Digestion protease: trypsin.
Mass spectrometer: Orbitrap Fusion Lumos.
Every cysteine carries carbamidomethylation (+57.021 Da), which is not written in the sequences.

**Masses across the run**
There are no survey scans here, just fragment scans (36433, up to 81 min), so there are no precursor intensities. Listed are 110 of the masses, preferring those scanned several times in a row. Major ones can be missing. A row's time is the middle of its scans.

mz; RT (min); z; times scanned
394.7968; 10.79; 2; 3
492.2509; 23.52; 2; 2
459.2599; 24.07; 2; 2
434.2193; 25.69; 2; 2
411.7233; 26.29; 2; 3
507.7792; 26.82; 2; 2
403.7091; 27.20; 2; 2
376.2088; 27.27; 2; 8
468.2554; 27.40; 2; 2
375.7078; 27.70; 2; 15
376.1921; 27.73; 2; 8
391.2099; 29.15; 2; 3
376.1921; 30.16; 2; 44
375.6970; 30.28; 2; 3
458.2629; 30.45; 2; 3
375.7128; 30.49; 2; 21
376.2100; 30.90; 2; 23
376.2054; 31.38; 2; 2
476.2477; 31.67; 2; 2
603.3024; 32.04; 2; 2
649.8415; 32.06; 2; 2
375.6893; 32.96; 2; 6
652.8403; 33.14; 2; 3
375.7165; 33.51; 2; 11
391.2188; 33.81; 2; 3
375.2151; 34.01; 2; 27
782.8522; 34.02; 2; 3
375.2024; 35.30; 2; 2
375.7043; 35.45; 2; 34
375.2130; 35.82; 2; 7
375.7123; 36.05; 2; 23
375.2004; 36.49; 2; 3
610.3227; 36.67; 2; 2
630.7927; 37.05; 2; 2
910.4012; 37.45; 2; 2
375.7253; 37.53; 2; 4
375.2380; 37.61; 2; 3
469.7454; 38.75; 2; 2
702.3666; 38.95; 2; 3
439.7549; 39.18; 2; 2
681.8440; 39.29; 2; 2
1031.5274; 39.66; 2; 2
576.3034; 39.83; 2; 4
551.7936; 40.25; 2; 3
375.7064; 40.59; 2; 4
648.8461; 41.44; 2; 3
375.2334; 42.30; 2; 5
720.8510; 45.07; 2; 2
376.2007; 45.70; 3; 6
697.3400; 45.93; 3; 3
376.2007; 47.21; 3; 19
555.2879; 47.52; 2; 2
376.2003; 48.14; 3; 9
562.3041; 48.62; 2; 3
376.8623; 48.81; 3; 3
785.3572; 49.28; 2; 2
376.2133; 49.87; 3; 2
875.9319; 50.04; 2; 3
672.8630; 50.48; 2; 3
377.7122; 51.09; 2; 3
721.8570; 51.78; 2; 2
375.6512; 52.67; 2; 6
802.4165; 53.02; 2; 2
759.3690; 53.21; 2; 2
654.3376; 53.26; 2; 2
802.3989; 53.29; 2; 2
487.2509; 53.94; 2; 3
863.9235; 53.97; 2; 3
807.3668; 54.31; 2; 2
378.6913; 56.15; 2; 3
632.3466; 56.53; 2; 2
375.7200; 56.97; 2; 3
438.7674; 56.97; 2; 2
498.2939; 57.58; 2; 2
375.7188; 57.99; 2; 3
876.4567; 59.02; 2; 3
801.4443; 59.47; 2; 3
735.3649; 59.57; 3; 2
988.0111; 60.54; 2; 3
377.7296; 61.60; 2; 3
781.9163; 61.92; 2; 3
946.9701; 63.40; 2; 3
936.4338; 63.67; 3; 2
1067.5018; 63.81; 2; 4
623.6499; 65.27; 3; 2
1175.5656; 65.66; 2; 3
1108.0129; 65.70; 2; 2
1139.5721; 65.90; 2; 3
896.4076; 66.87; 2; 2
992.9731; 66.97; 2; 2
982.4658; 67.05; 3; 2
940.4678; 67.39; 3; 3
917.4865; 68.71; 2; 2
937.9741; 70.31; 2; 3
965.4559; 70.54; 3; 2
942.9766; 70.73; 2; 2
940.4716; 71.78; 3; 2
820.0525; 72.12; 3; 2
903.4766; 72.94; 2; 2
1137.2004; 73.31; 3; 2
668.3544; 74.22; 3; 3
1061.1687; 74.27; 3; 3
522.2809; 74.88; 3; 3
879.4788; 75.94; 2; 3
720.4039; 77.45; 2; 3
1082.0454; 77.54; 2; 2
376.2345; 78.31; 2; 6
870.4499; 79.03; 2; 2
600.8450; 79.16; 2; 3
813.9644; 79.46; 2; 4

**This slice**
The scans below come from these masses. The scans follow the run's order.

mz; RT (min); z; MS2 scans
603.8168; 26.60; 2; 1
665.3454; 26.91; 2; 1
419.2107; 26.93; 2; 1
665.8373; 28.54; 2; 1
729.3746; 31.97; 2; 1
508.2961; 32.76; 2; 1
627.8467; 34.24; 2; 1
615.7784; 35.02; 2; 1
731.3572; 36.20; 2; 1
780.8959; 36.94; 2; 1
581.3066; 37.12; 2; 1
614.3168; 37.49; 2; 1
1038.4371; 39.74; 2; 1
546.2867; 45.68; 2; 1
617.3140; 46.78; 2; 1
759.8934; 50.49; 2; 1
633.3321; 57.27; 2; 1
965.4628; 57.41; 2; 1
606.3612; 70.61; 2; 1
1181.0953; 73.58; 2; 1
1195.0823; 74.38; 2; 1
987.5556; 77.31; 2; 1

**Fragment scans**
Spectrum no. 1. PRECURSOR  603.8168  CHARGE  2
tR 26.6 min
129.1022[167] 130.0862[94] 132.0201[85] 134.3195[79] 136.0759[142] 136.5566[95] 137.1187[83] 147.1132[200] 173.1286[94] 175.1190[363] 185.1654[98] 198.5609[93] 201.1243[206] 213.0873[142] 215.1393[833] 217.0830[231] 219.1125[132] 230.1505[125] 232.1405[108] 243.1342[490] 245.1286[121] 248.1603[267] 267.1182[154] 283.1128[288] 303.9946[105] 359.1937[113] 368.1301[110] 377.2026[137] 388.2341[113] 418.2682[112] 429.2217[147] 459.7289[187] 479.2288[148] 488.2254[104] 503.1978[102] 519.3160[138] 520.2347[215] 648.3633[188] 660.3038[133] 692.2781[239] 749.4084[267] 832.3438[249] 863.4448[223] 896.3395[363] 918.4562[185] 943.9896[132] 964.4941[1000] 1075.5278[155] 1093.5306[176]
Marked peaks: y9 at 964.4941 | a2 at 215.1393 | b2 at 243.1342 | y2 at 248.1603 | y7 at 749.4084 | y8 at 863.4448 | y1 at 147.1132 | y6 at 648.3633 | y10 at 1093.5306 | y1-H2O at 129.1022 | y10-H2O at 1075.5278 | y5 at 519.3160 | y2-H2O at 230.1505 | y4 at 418.2682 | y1-NH3 at 130.0862
Possible sequences:
* LETNTETGLTK | 0.99

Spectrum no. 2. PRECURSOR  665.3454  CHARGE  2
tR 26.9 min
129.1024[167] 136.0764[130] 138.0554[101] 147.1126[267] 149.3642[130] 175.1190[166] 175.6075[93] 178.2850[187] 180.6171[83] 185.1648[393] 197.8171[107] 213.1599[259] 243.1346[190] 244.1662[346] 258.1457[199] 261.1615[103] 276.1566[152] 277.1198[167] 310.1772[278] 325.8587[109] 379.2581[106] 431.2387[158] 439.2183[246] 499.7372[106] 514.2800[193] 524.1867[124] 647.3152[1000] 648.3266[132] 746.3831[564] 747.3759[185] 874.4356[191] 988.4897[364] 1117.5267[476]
Marked peaks: y6 at 647.3152 | y7 at 746.3831 | y10 at 1117.5267 | a2 at 185.1648 | y9 at 988.4897 | b2 at 213.1599 | b4-NH3 at 439.2183 | y8 at 874.4356 | internal-LE at 243.1346 | y1 at 175.1190 | y4 at 431.2387
Possible sequences:
* VLENQVSEANAR | 0.99

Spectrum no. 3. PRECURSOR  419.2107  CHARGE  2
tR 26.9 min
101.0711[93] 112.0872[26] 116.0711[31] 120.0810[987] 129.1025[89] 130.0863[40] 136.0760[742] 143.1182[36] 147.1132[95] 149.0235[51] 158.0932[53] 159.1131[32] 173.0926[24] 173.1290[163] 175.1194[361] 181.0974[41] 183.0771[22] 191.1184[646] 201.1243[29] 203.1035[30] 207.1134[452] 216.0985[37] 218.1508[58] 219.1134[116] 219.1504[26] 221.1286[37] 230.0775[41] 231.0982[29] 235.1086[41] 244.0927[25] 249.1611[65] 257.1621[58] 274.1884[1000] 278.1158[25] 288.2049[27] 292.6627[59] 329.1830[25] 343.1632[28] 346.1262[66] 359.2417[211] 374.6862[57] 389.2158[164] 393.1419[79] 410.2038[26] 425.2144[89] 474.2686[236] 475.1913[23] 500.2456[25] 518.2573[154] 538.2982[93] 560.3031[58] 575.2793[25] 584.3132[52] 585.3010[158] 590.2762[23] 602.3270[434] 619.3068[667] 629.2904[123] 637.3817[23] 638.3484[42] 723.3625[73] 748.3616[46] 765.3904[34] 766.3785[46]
Marked peaks: y2 at 274.1884 | immonium F at 120.0810 | y5 at 619.3068 | a2 at 191.1184 | y1 at 175.1194 | y3 at 389.2158 | y4 at 518.2573 | b2 at 219.1134 | internal-TEN[Deamidated] at 346.1262 | y2-NH3 at 257.1621 | y6-H2O++ at 374.6862 | y1-NH3 at 158.0932 | y6 at 766.3785 | y6-H2O at 748.3616 | internal-TE-CO at 203.1035 | internal-TE at 231.0982 | precursor-H2O++ at 410.2038 | immonium R-NH3 at 112.0872 | y4-H2O at 500.2456
Possible sequences:
* AFTEN[Deamidated]VR | 0.99

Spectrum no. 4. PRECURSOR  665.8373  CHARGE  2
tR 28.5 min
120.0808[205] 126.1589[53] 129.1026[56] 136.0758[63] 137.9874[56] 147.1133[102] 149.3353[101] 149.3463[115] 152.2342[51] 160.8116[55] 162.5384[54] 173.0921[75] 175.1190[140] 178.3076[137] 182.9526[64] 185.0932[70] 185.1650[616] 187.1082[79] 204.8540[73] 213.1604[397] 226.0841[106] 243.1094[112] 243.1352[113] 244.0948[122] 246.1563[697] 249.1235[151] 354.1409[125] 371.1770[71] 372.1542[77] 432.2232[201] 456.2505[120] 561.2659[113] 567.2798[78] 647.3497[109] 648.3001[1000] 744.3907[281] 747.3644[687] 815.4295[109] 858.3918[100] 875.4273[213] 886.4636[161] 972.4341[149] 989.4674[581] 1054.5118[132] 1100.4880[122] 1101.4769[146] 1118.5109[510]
Against scan 2, this peptide measures about 0.98 Da heavier. Recurring here: scan 2's b2 and y1. Shifted by that mass: that scan's y4 to 432.2232, y6 to 648.3001, y7 to 747.3644, y8 to 875.4273, y9 to 989.4674.
Marked peaks: y6 at 648.3001 | y2 at 246.1563 | y7 at 747.3644 | a2 at 185.1650 | y9 at 989.4674 | y10 at 1118.5109 | b2 at 213.1604 | y8 at 875.4273 | y4 at 432.2232 | y9-NH3 at 972.4341 | y10-NH3 at 1101.4769 | y1 at 175.1190 | internal-ENQ-H2O at 354.1409 | internal-EN at 244.0948 | y10-H2O at 1100.4880 | b4 at 456.2505 | internal-LE at 243.1352 | y5 at 561.2659 | internal-NQ at 243.1094 | internal-EN-H2O at 226.0841 | y8-NH3 at 858.3918 | internal-VS at 187.1082 | b5-NH3 at 567.2798 | internal-ENQ at 372.1542
Possible sequences:
* VLENQVSEAN[Deamidated]AR | 0.99

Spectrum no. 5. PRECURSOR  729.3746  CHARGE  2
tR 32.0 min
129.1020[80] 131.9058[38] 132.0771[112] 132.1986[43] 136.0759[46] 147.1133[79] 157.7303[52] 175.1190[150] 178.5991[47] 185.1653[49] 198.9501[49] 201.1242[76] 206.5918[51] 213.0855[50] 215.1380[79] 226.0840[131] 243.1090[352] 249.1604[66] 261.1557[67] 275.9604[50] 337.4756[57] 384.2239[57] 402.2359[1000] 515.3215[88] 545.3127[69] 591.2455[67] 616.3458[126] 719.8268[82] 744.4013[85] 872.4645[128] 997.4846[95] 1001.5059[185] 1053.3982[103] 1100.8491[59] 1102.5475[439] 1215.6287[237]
Marked peaks: y9 at 1102.5475 | b2 at 243.1090 | y10 at 1215.6287 | y8 at 1001.5059 | y1 at 175.1190 | b2-NH3 at 226.0840 | y7 at 872.4645 | y5 at 616.3458 | y6 at 744.4013 | internal-LT at 215.1380 | y4 at 545.3127
Possible sequences:
* NQLTEQQAQLER | 0.99

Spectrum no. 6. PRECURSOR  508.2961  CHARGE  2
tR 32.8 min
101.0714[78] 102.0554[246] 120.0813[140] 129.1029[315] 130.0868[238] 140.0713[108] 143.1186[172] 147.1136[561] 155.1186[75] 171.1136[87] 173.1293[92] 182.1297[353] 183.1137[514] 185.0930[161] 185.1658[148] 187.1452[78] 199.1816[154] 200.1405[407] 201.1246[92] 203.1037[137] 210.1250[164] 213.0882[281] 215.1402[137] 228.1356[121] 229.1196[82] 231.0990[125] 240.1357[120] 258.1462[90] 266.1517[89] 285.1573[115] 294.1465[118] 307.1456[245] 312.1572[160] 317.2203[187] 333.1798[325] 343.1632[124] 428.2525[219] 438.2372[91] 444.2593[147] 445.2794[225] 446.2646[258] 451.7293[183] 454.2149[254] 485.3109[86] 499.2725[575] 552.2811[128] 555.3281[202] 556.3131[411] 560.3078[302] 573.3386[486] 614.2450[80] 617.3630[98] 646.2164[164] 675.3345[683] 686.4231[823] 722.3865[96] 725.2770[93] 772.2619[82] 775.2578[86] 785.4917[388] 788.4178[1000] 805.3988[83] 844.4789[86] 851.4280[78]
Marked peaks: y6 at 686.4231 | y1 at 147.1136 | y5 at 573.3386 | y5-NH3 at 556.3131 | y7 at 785.4917 | y1-H2O at 129.1029 | b2-H2O at 213.0882 | a1 at 102.0554 | y1-NH3 at 130.0868 | y4 at 445.2794 | y4-NH3 at 428.2525 | y3 at 317.2203 | b3-H2O at 312.1572 | a2 at 203.1037 | b2 at 231.0990 | immonium Q at 101.0714
Possible sequences:
* ETVIQQGLK | 0.99

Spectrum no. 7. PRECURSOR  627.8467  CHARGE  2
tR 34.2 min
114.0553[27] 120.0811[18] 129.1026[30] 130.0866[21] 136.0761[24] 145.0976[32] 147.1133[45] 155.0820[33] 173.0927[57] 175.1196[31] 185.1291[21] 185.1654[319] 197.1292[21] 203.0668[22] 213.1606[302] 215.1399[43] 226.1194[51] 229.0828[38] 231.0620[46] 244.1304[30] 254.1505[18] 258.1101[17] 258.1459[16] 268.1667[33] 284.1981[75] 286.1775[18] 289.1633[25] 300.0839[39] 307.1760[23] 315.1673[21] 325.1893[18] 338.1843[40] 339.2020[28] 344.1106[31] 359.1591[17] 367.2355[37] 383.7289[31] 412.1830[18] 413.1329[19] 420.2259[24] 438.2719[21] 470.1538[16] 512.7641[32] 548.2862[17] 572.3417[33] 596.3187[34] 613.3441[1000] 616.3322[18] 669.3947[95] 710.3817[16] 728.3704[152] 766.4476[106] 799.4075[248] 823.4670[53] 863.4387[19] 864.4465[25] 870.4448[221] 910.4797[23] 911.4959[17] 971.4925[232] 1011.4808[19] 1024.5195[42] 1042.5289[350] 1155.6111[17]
Marked peaks: y6 at 613.3441 | y11 at 1042.5289 | a2 at 185.1654 | b2 at 213.1606 | y8 at 799.4075 | y10 at 971.4925 | y9 at 870.4448 | y7 at 728.3704 | b3 at 284.1981 | internal-AT at 173.0927 | internal-ATA-H2O at 226.1194 | y11-H2O at 1024.5195 | b4-H2O at 367.2355 | y6-NH3 at 596.3187 | internal-IAT-H2O at 268.1667 | internal-AT-H2O at 155.0820 | y11-H2O++ at 512.7641 | internal-AT-CO at 145.0976 | y1 at 175.1196 | internal-ATA at 244.1304 | y3 at 289.1633 | y6++ at 307.1760 | internal-ATAA at 315.1673 | b5-H2O at 438.2719 | internal-IA at 185.1291 | internal-PNL at 325.1893 | internal-IAT at 286.1775 | internal-AAD at 258.1101 | internal-TAAD at 359.1591 | y12 at 1155.6111
Possible sequences:
* VIATAADPNLGGR | 0.99

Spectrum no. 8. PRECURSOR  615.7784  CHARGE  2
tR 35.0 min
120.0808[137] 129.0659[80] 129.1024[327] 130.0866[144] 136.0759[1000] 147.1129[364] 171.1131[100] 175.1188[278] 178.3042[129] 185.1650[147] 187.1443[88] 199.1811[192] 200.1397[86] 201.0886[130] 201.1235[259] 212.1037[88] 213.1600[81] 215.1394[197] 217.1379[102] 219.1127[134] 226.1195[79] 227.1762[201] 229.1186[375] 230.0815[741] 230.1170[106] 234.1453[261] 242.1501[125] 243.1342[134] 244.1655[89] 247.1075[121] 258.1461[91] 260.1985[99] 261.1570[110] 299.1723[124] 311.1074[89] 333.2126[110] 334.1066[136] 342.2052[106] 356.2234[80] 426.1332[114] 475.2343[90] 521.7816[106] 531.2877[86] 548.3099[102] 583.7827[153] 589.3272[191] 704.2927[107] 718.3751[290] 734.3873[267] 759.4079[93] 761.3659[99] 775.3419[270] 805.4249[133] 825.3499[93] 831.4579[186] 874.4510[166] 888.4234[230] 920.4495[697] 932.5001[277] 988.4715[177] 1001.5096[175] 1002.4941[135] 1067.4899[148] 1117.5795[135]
Marked peaks: immonium Y at 136.0759 | y8 at 920.4495 | y1 at 147.1129 | y1-H2O at 129.1024 | y6 at 734.3873 | y2 at 234.1453 | precursor-CH4SO++ at 583.7827 | y9 at 1067.4899 | y1-NH3 at 130.0866 | internal-M[Oxidation]DA at 334.1066 | y7 at 805.4249 | b2-CH4SO at 247.1075 | b3 at 426.1332 | y3 at 333.2126 | y5 at 548.3099 | b2 at 311.1074 | y5-NH3 at 531.2877
Possible sequences:
* YM[Oxidation]DAWNTVSK | 0.99

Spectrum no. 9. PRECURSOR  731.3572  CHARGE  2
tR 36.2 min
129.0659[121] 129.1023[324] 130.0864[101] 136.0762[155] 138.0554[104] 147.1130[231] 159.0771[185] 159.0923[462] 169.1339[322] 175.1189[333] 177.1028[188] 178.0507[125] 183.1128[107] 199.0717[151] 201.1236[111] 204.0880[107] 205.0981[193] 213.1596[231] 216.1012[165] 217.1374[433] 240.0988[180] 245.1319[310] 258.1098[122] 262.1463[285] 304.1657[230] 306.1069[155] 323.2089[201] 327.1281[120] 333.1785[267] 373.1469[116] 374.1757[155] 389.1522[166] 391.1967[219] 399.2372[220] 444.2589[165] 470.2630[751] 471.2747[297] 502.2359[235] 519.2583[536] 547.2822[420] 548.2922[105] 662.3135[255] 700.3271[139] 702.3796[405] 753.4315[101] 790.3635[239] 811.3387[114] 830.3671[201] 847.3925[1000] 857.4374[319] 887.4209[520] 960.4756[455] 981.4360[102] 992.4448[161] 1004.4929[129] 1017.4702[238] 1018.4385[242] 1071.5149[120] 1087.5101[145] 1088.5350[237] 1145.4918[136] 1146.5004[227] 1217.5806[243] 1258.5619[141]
Marked peaks: y8 at 847.3925 | y9 at 960.4756 | a2 at 217.1374 | y5 at 547.2822 | y1 at 175.1189 | b2 at 245.1319 | y2 at 262.1463 | y6 at 662.3135 | y11 at 1217.5806 | y7 at 790.3635 | y10 at 1088.5350 | b4 at 502.2359 | y3 at 391.1967 | y8-NH3 at 830.3671 | internal-MEQ at 389.1522 | b3 at 374.1757 | b10 at 1071.5149
Possible sequences:
* IMEQLGQDGVESR | 0.99

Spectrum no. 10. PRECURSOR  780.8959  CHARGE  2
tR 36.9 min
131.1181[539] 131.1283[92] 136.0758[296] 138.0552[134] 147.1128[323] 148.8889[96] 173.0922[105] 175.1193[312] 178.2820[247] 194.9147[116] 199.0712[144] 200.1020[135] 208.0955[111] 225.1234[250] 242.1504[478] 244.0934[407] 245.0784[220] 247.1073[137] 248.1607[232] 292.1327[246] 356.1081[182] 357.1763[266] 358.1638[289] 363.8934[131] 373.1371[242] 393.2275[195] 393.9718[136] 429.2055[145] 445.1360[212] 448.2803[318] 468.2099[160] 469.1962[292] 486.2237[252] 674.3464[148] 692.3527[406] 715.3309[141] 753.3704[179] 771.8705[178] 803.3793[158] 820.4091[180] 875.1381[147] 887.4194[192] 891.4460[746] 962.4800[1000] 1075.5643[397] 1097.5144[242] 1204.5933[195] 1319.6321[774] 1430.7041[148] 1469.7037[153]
Marked peaks: y9 at 962.4800 | y12 at 1319.6321 | y8 at 891.4460 | b2 at 242.1504 | internal-QD at 244.0934 | y6 at 692.3527 | y10 at 1075.5643 | y1 at 147.1128 | y4 at 448.2803 | b4-NH3 at 469.1962 | internal-DEL at 358.1638 | b3 at 357.1763 | b4 at 486.2237 | b2-NH3 at 225.1234 | internal-QDE at 373.1371 | y2 at 248.1607 | internal-DE at 245.0784 | y11 at 1204.5933 | y7 at 820.4091 | b4-H2O at 468.2099 | y7-NH3 at 803.3793 | y6-H2O at 674.3464 | y13-H2O++ at 715.3309 | internal-AQ at 200.1020
Possible sequences:
* LQDELAAQDESITK | 0.99

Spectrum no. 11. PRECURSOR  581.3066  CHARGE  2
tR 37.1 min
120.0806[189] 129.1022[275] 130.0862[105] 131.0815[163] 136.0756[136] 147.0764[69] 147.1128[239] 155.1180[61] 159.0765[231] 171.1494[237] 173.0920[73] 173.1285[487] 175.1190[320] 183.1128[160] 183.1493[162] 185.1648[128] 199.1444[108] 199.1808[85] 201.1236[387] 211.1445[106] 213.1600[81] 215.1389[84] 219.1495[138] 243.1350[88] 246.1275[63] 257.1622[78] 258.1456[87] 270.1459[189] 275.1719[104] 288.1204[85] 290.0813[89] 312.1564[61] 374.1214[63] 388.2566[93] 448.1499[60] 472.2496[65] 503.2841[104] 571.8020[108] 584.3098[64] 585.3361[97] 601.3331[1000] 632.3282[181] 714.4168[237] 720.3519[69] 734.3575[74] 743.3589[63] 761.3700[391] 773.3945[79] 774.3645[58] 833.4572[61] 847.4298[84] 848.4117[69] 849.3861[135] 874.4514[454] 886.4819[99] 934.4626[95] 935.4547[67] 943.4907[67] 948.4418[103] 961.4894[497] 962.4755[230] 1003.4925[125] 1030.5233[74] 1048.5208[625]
Marked peaks: y9 at 1048.5208 | y8 at 961.4894 | a2 at 173.1285 | y7 at 874.4514 | y6 at 761.3700 | b2 at 201.1236 | y1-H2O at 129.1022 | y1 at 147.1128 | b3-H2O at 270.1459 | y5 at 632.3282 | b2-H2O at 183.1128 | y1-NH3 at 130.0862 | y4 at 503.2841 | y2 at 275.1719 | y3 at 388.2566 | internal-LE at 243.1350 | y2-NH3 at 258.1456 | internal-LE-CO at 215.1389 | y2-H2O at 257.1622 | y6-H2O at 743.3589 | internal-EED at 374.1214
Possible sequences:
* ISSLEEDLQK | 0.99

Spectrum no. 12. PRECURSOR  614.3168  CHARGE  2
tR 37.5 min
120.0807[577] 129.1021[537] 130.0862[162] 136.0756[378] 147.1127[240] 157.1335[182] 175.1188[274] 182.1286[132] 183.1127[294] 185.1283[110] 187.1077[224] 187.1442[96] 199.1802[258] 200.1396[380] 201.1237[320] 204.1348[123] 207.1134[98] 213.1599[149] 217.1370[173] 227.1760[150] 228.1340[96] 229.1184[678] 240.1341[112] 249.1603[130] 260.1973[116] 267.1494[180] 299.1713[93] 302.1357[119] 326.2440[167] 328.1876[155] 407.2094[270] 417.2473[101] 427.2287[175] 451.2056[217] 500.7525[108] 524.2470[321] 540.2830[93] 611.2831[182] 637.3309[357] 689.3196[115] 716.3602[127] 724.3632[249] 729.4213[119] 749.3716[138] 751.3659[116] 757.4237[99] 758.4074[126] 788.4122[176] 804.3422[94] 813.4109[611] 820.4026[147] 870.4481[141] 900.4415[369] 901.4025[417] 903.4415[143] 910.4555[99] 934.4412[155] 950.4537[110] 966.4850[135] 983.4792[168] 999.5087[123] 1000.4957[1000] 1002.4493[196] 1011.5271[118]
Marked peaks: b2 at 229.1184 | y8 at 813.4109 | y9 at 900.4415 | internal-PSTTHI at 637.3309 | internal-PSTTH at 524.2470 | a2 at 201.1237 | y8++ at 407.2094 | y4 at 427.2287 | b3 at 328.1876 | y7 at 716.3602 | y10 at 999.5087 | internal-DVS at 302.1357
Possible sequences:
* LDVSPSTTHISA | 0.85

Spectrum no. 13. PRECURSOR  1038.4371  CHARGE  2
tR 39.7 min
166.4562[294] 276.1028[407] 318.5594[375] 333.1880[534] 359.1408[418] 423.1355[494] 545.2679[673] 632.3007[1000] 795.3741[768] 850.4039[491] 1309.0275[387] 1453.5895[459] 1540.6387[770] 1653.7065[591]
Marked peaks: y6 at 632.3007 | y14 at 1540.6387 | y7 at 795.3741 | y5 at 545.2679 | y15 at 1653.7065 | y3 at 333.1880 | b3 at 423.1355 | y13 at 1453.5895 | b3-CH4SO at 359.1408 | b2 at 276.1028
Possible sequences:
* M[Oxidation]QM[Oxidation]LSDDDELAYSPDSAR | 0.90

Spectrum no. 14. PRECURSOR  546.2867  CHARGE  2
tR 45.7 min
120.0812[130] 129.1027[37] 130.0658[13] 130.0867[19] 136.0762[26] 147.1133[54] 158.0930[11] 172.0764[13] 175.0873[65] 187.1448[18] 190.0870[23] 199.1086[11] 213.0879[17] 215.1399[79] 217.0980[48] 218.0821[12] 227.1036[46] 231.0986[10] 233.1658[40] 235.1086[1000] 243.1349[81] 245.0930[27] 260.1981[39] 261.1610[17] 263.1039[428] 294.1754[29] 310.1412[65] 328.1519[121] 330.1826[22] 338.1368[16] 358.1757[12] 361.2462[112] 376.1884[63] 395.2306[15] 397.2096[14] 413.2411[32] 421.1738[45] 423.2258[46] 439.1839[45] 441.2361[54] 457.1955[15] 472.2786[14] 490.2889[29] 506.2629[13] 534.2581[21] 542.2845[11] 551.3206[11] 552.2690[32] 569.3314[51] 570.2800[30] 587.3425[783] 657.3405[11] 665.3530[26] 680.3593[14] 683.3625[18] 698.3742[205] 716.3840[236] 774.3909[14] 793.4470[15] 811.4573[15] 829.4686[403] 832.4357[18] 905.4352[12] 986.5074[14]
Marked peaks: none made
Possible sequences: no peptide assigned

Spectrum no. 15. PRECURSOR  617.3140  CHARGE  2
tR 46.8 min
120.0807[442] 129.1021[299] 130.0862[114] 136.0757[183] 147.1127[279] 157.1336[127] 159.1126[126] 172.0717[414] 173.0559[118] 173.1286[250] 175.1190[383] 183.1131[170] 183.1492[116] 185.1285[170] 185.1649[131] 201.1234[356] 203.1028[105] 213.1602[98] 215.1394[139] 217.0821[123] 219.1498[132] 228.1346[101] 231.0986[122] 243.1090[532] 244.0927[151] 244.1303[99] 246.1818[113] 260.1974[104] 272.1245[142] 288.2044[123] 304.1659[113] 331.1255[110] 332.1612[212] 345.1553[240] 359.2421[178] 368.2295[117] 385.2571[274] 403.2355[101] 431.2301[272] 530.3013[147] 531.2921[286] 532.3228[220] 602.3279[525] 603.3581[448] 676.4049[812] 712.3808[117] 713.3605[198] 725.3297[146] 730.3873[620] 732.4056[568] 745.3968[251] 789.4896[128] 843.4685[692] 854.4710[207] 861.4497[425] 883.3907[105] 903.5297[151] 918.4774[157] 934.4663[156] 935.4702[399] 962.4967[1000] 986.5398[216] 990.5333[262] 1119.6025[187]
Marked peaks: y8 at 962.4967 | y6 at 732.4056 | y5 at 603.3581 | immonium F at 120.0807 | y7 at 861.4497 | y1 at 175.1190 | y9++ at 531.2921 | y3 at 385.2571 | y7++ at 431.2301 | y4 at 532.3228 | b3 at 272.1245 | y2 at 288.2044 | b2 at 173.0559 | y3-NH3 at 368.2295 | a3 at 244.1303
Possible sequences:
* DGVTEEAFPLR | 0.99

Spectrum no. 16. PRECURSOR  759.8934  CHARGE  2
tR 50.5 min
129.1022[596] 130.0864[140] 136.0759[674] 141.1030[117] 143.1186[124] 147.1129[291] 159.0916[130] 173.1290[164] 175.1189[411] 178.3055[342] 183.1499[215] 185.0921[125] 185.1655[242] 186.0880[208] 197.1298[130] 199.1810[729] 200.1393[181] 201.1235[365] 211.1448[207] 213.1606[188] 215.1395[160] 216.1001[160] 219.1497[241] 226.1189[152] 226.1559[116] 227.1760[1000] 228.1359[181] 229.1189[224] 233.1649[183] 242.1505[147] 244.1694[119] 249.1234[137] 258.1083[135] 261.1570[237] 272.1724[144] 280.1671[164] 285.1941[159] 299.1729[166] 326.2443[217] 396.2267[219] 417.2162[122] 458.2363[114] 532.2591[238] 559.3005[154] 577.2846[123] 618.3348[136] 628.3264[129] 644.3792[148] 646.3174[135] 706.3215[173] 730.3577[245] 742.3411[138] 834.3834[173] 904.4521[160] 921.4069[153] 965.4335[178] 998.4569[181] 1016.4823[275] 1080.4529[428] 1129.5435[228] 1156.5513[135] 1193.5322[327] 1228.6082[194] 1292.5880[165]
Marked peaks: b2 at 227.1760 | a2 at 199.1810 | y1-H2O at 129.1022 | y9 at 1080.4529 | y10 at 1193.5322 | y1 at 147.1129 | y2 at 261.1570 | y10-CH4SO at 1129.5435 | b3 at 326.2443 | y11-CH4SO at 1228.6082 | y8 at 965.4335 | y11 at 1292.5880 | y1-NH3 at 130.0864
Possible sequences:
* ILVLDEADEM[Oxidation]LNK | 0.99

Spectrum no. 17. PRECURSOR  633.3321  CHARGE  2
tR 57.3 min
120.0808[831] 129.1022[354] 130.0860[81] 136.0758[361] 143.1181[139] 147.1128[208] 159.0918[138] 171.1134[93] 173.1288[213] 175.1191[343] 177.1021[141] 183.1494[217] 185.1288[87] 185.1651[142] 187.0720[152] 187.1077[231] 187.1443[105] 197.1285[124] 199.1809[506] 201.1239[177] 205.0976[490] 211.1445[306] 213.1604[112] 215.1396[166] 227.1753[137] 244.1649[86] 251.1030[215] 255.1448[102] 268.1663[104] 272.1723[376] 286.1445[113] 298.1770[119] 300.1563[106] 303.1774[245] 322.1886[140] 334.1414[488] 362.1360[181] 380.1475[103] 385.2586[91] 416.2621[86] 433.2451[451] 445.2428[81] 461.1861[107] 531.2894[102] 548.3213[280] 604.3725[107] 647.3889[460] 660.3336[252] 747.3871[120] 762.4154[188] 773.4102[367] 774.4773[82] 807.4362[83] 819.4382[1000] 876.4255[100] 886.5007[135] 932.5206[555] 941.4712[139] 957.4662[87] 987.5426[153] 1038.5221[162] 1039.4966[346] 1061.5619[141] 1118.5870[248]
Marked peaks: none made
Possible sequences: unidentified

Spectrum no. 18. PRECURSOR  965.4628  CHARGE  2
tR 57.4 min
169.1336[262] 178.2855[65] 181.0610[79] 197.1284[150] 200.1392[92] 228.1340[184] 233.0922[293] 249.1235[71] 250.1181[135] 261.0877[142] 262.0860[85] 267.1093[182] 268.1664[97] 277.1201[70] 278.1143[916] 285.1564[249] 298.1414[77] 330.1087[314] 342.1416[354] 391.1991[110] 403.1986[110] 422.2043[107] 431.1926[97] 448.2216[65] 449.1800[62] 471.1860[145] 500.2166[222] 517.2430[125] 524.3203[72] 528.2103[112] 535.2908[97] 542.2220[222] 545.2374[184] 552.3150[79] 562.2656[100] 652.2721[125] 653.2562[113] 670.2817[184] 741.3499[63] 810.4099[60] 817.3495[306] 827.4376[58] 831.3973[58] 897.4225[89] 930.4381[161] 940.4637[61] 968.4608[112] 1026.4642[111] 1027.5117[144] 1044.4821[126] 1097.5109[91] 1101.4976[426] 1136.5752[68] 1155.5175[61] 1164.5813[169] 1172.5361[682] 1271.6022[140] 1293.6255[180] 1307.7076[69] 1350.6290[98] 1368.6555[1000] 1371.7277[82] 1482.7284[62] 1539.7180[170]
Marked peaks: y13 at 1368.6555 | b2 at 278.1143 | y11 at 1172.5361 | y10 at 1101.4976 | y3 at 342.1416 | y7 at 817.3495 | internal-PV-CO at 169.1336 | internal-NLG at 285.1564 | y5 at 542.2220 | internal-NL at 228.1340 | b5-NH3 at 545.2374 | y6 at 670.2817 | internal-EH at 267.1093 | y15 at 1539.7180 | y8 at 930.4381 | internal-PV at 197.1284 | y4 at 471.1860 | b2-NH3 at 261.0877 | y12 at 1271.6022 | a2 at 250.1181 | y9 at 1044.4821 | y6-H2O at 652.2721 | y6-NH3 at 653.2562 | y9-H2O at 1026.4642 | b3 at 391.1991 | b5 at 562.2656 | b4-NH3 at 431.1926 | internal-PVA at 268.1664 | internal-NL-CO at 200.1392 | internal-PVAGNL at 552.3150 | b4 at 448.2216 | y11-NH3 at 1155.5175
Possible sequences:
* YNLGNPVAGNLFQAEHEG | 0.99

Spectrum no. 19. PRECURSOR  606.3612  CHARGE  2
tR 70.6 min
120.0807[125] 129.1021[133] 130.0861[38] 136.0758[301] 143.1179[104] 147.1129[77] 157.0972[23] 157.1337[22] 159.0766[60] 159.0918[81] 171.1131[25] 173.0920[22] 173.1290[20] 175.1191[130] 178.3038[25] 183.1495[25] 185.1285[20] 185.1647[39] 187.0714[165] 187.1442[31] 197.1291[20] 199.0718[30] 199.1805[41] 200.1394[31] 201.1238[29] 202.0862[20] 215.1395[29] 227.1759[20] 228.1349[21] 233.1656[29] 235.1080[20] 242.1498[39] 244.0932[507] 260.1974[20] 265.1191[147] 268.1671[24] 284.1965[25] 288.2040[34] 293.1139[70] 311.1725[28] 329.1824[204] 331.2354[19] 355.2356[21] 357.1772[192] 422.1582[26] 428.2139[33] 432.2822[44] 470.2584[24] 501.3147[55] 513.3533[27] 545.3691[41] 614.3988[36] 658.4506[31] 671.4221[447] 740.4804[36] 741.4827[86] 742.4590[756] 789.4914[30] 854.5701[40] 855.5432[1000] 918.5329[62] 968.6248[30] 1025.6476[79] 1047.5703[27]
Marked peaks: none made
Possible sequences: none found

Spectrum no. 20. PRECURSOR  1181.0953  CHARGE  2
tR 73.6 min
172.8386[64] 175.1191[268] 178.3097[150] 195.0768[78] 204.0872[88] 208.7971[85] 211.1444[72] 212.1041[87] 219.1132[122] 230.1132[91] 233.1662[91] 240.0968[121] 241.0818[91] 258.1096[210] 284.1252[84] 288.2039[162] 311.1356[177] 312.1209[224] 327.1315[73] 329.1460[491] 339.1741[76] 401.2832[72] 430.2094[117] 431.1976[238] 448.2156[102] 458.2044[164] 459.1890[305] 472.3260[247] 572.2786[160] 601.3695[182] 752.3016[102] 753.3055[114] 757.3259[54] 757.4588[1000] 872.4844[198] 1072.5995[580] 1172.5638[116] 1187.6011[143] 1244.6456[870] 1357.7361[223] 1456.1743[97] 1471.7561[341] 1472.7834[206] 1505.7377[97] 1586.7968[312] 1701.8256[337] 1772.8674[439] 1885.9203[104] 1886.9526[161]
Marked peaks: none made
Possible sequences: unassigned

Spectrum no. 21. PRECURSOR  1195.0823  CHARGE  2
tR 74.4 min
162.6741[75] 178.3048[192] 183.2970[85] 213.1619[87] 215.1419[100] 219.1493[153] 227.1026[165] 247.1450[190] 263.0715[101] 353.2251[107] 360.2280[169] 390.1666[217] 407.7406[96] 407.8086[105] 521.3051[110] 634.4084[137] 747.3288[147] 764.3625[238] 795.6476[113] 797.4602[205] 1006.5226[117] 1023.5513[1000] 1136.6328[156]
Marked peaks: y8 at 1023.5513 | internal-PEYLNF at 764.3625 | internal-PEY at 390.1666 | y6 at 797.4602 | b2 at 247.1450 | b3 at 360.2280 | internal-PE at 227.1026 | y9 at 1136.6328 | a2 at 219.1493 | y8-NH3 at 1006.5226 | y4 at 521.3051 | internal-M[Oxidation]D at 263.0715
Possible sequences:
* VFIM[Oxidation]DNCEDIIPEYLNFIK | 0.90

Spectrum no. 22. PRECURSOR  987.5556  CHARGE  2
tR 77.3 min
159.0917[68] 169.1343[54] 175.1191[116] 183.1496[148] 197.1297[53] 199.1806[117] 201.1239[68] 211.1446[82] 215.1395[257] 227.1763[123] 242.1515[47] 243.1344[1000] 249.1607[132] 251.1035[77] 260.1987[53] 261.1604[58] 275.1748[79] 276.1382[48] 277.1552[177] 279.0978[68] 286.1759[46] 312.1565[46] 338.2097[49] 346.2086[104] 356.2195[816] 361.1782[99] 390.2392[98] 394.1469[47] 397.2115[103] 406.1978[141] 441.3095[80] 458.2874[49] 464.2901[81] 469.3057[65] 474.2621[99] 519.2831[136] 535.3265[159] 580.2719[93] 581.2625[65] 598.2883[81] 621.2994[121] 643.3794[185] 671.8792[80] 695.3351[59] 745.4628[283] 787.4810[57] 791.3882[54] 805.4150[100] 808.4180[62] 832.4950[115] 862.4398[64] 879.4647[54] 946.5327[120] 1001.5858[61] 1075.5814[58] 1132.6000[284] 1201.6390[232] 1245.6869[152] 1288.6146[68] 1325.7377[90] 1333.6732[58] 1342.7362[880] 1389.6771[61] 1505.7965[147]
Marked peaks: b2 at 243.1344 | y13 at 1342.7362 | b3 at 356.2195 | y11 at 1132.6000 | y7 at 745.4628 | a2 at 215.1395 | internal-LY at 277.1552 | y5 at 535.3265 | y12 at 1245.6869 | internal-PL-CO at 183.1496 | y14 at 1505.7965 | internal-ELLY at 519.2831 | internal-LY-CO at 249.1607 | internal-LL at 227.1763 | y9 at 946.5327 | internal-LL-CO at 199.1806 | y8 at 832.4950 | internal-PLGE at 397.2115 | y3-NH3 at 390.2392 | internal-PL at 211.1446 | y4 at 464.2901 | internal-PLGENS at 598.2883 | y13++ at 671.8792 | a4 at 441.3095 | b4 at 469.3057 | internal-FL at 261.1604 | y10 at 1075.5814 | y2 at 260.1987 | b3-H2O at 338.2097 | internal-IAG at 242.1515
Possible sequences:
* LELLYPLGENSPIAGFLK | 0.99

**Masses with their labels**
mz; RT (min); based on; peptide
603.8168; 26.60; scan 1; LETNTETGLTK
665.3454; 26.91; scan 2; VLENQVSEANAR
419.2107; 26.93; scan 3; AFTEN[Deamidated]VR
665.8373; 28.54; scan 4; VLENQVSEAN[Deamidated]AR
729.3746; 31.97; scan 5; NQLTEQQAQLER
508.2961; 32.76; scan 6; ETVIQQGLK
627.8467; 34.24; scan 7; VIATAADPNLGGR
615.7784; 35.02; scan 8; YM[Oxidation]DAWNTVSK
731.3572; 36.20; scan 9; IMEQLGQDGVESR
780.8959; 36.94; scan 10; LQDELAAQDESITK
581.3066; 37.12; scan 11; ISSLEEDLQK
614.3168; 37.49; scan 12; LDVSPSTTHISA
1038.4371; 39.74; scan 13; M[Oxidation]QM[Oxidation]LSDDDELAYSPDSAR
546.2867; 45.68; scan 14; unlabelled
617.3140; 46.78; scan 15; DGVTEEAFPLR
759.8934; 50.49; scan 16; ILVLDEADEM[Oxidation]LNK
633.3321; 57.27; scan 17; unlabelled
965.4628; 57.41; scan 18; YNLGNPVAGNLFQAEHEG
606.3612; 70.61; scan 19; unlabelled
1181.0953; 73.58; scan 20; unlabelled
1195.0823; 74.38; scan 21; VFIM[Oxidation]DNCEDIIPEYLNFIK
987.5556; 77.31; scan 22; LELLYPLGENSPIAGFLK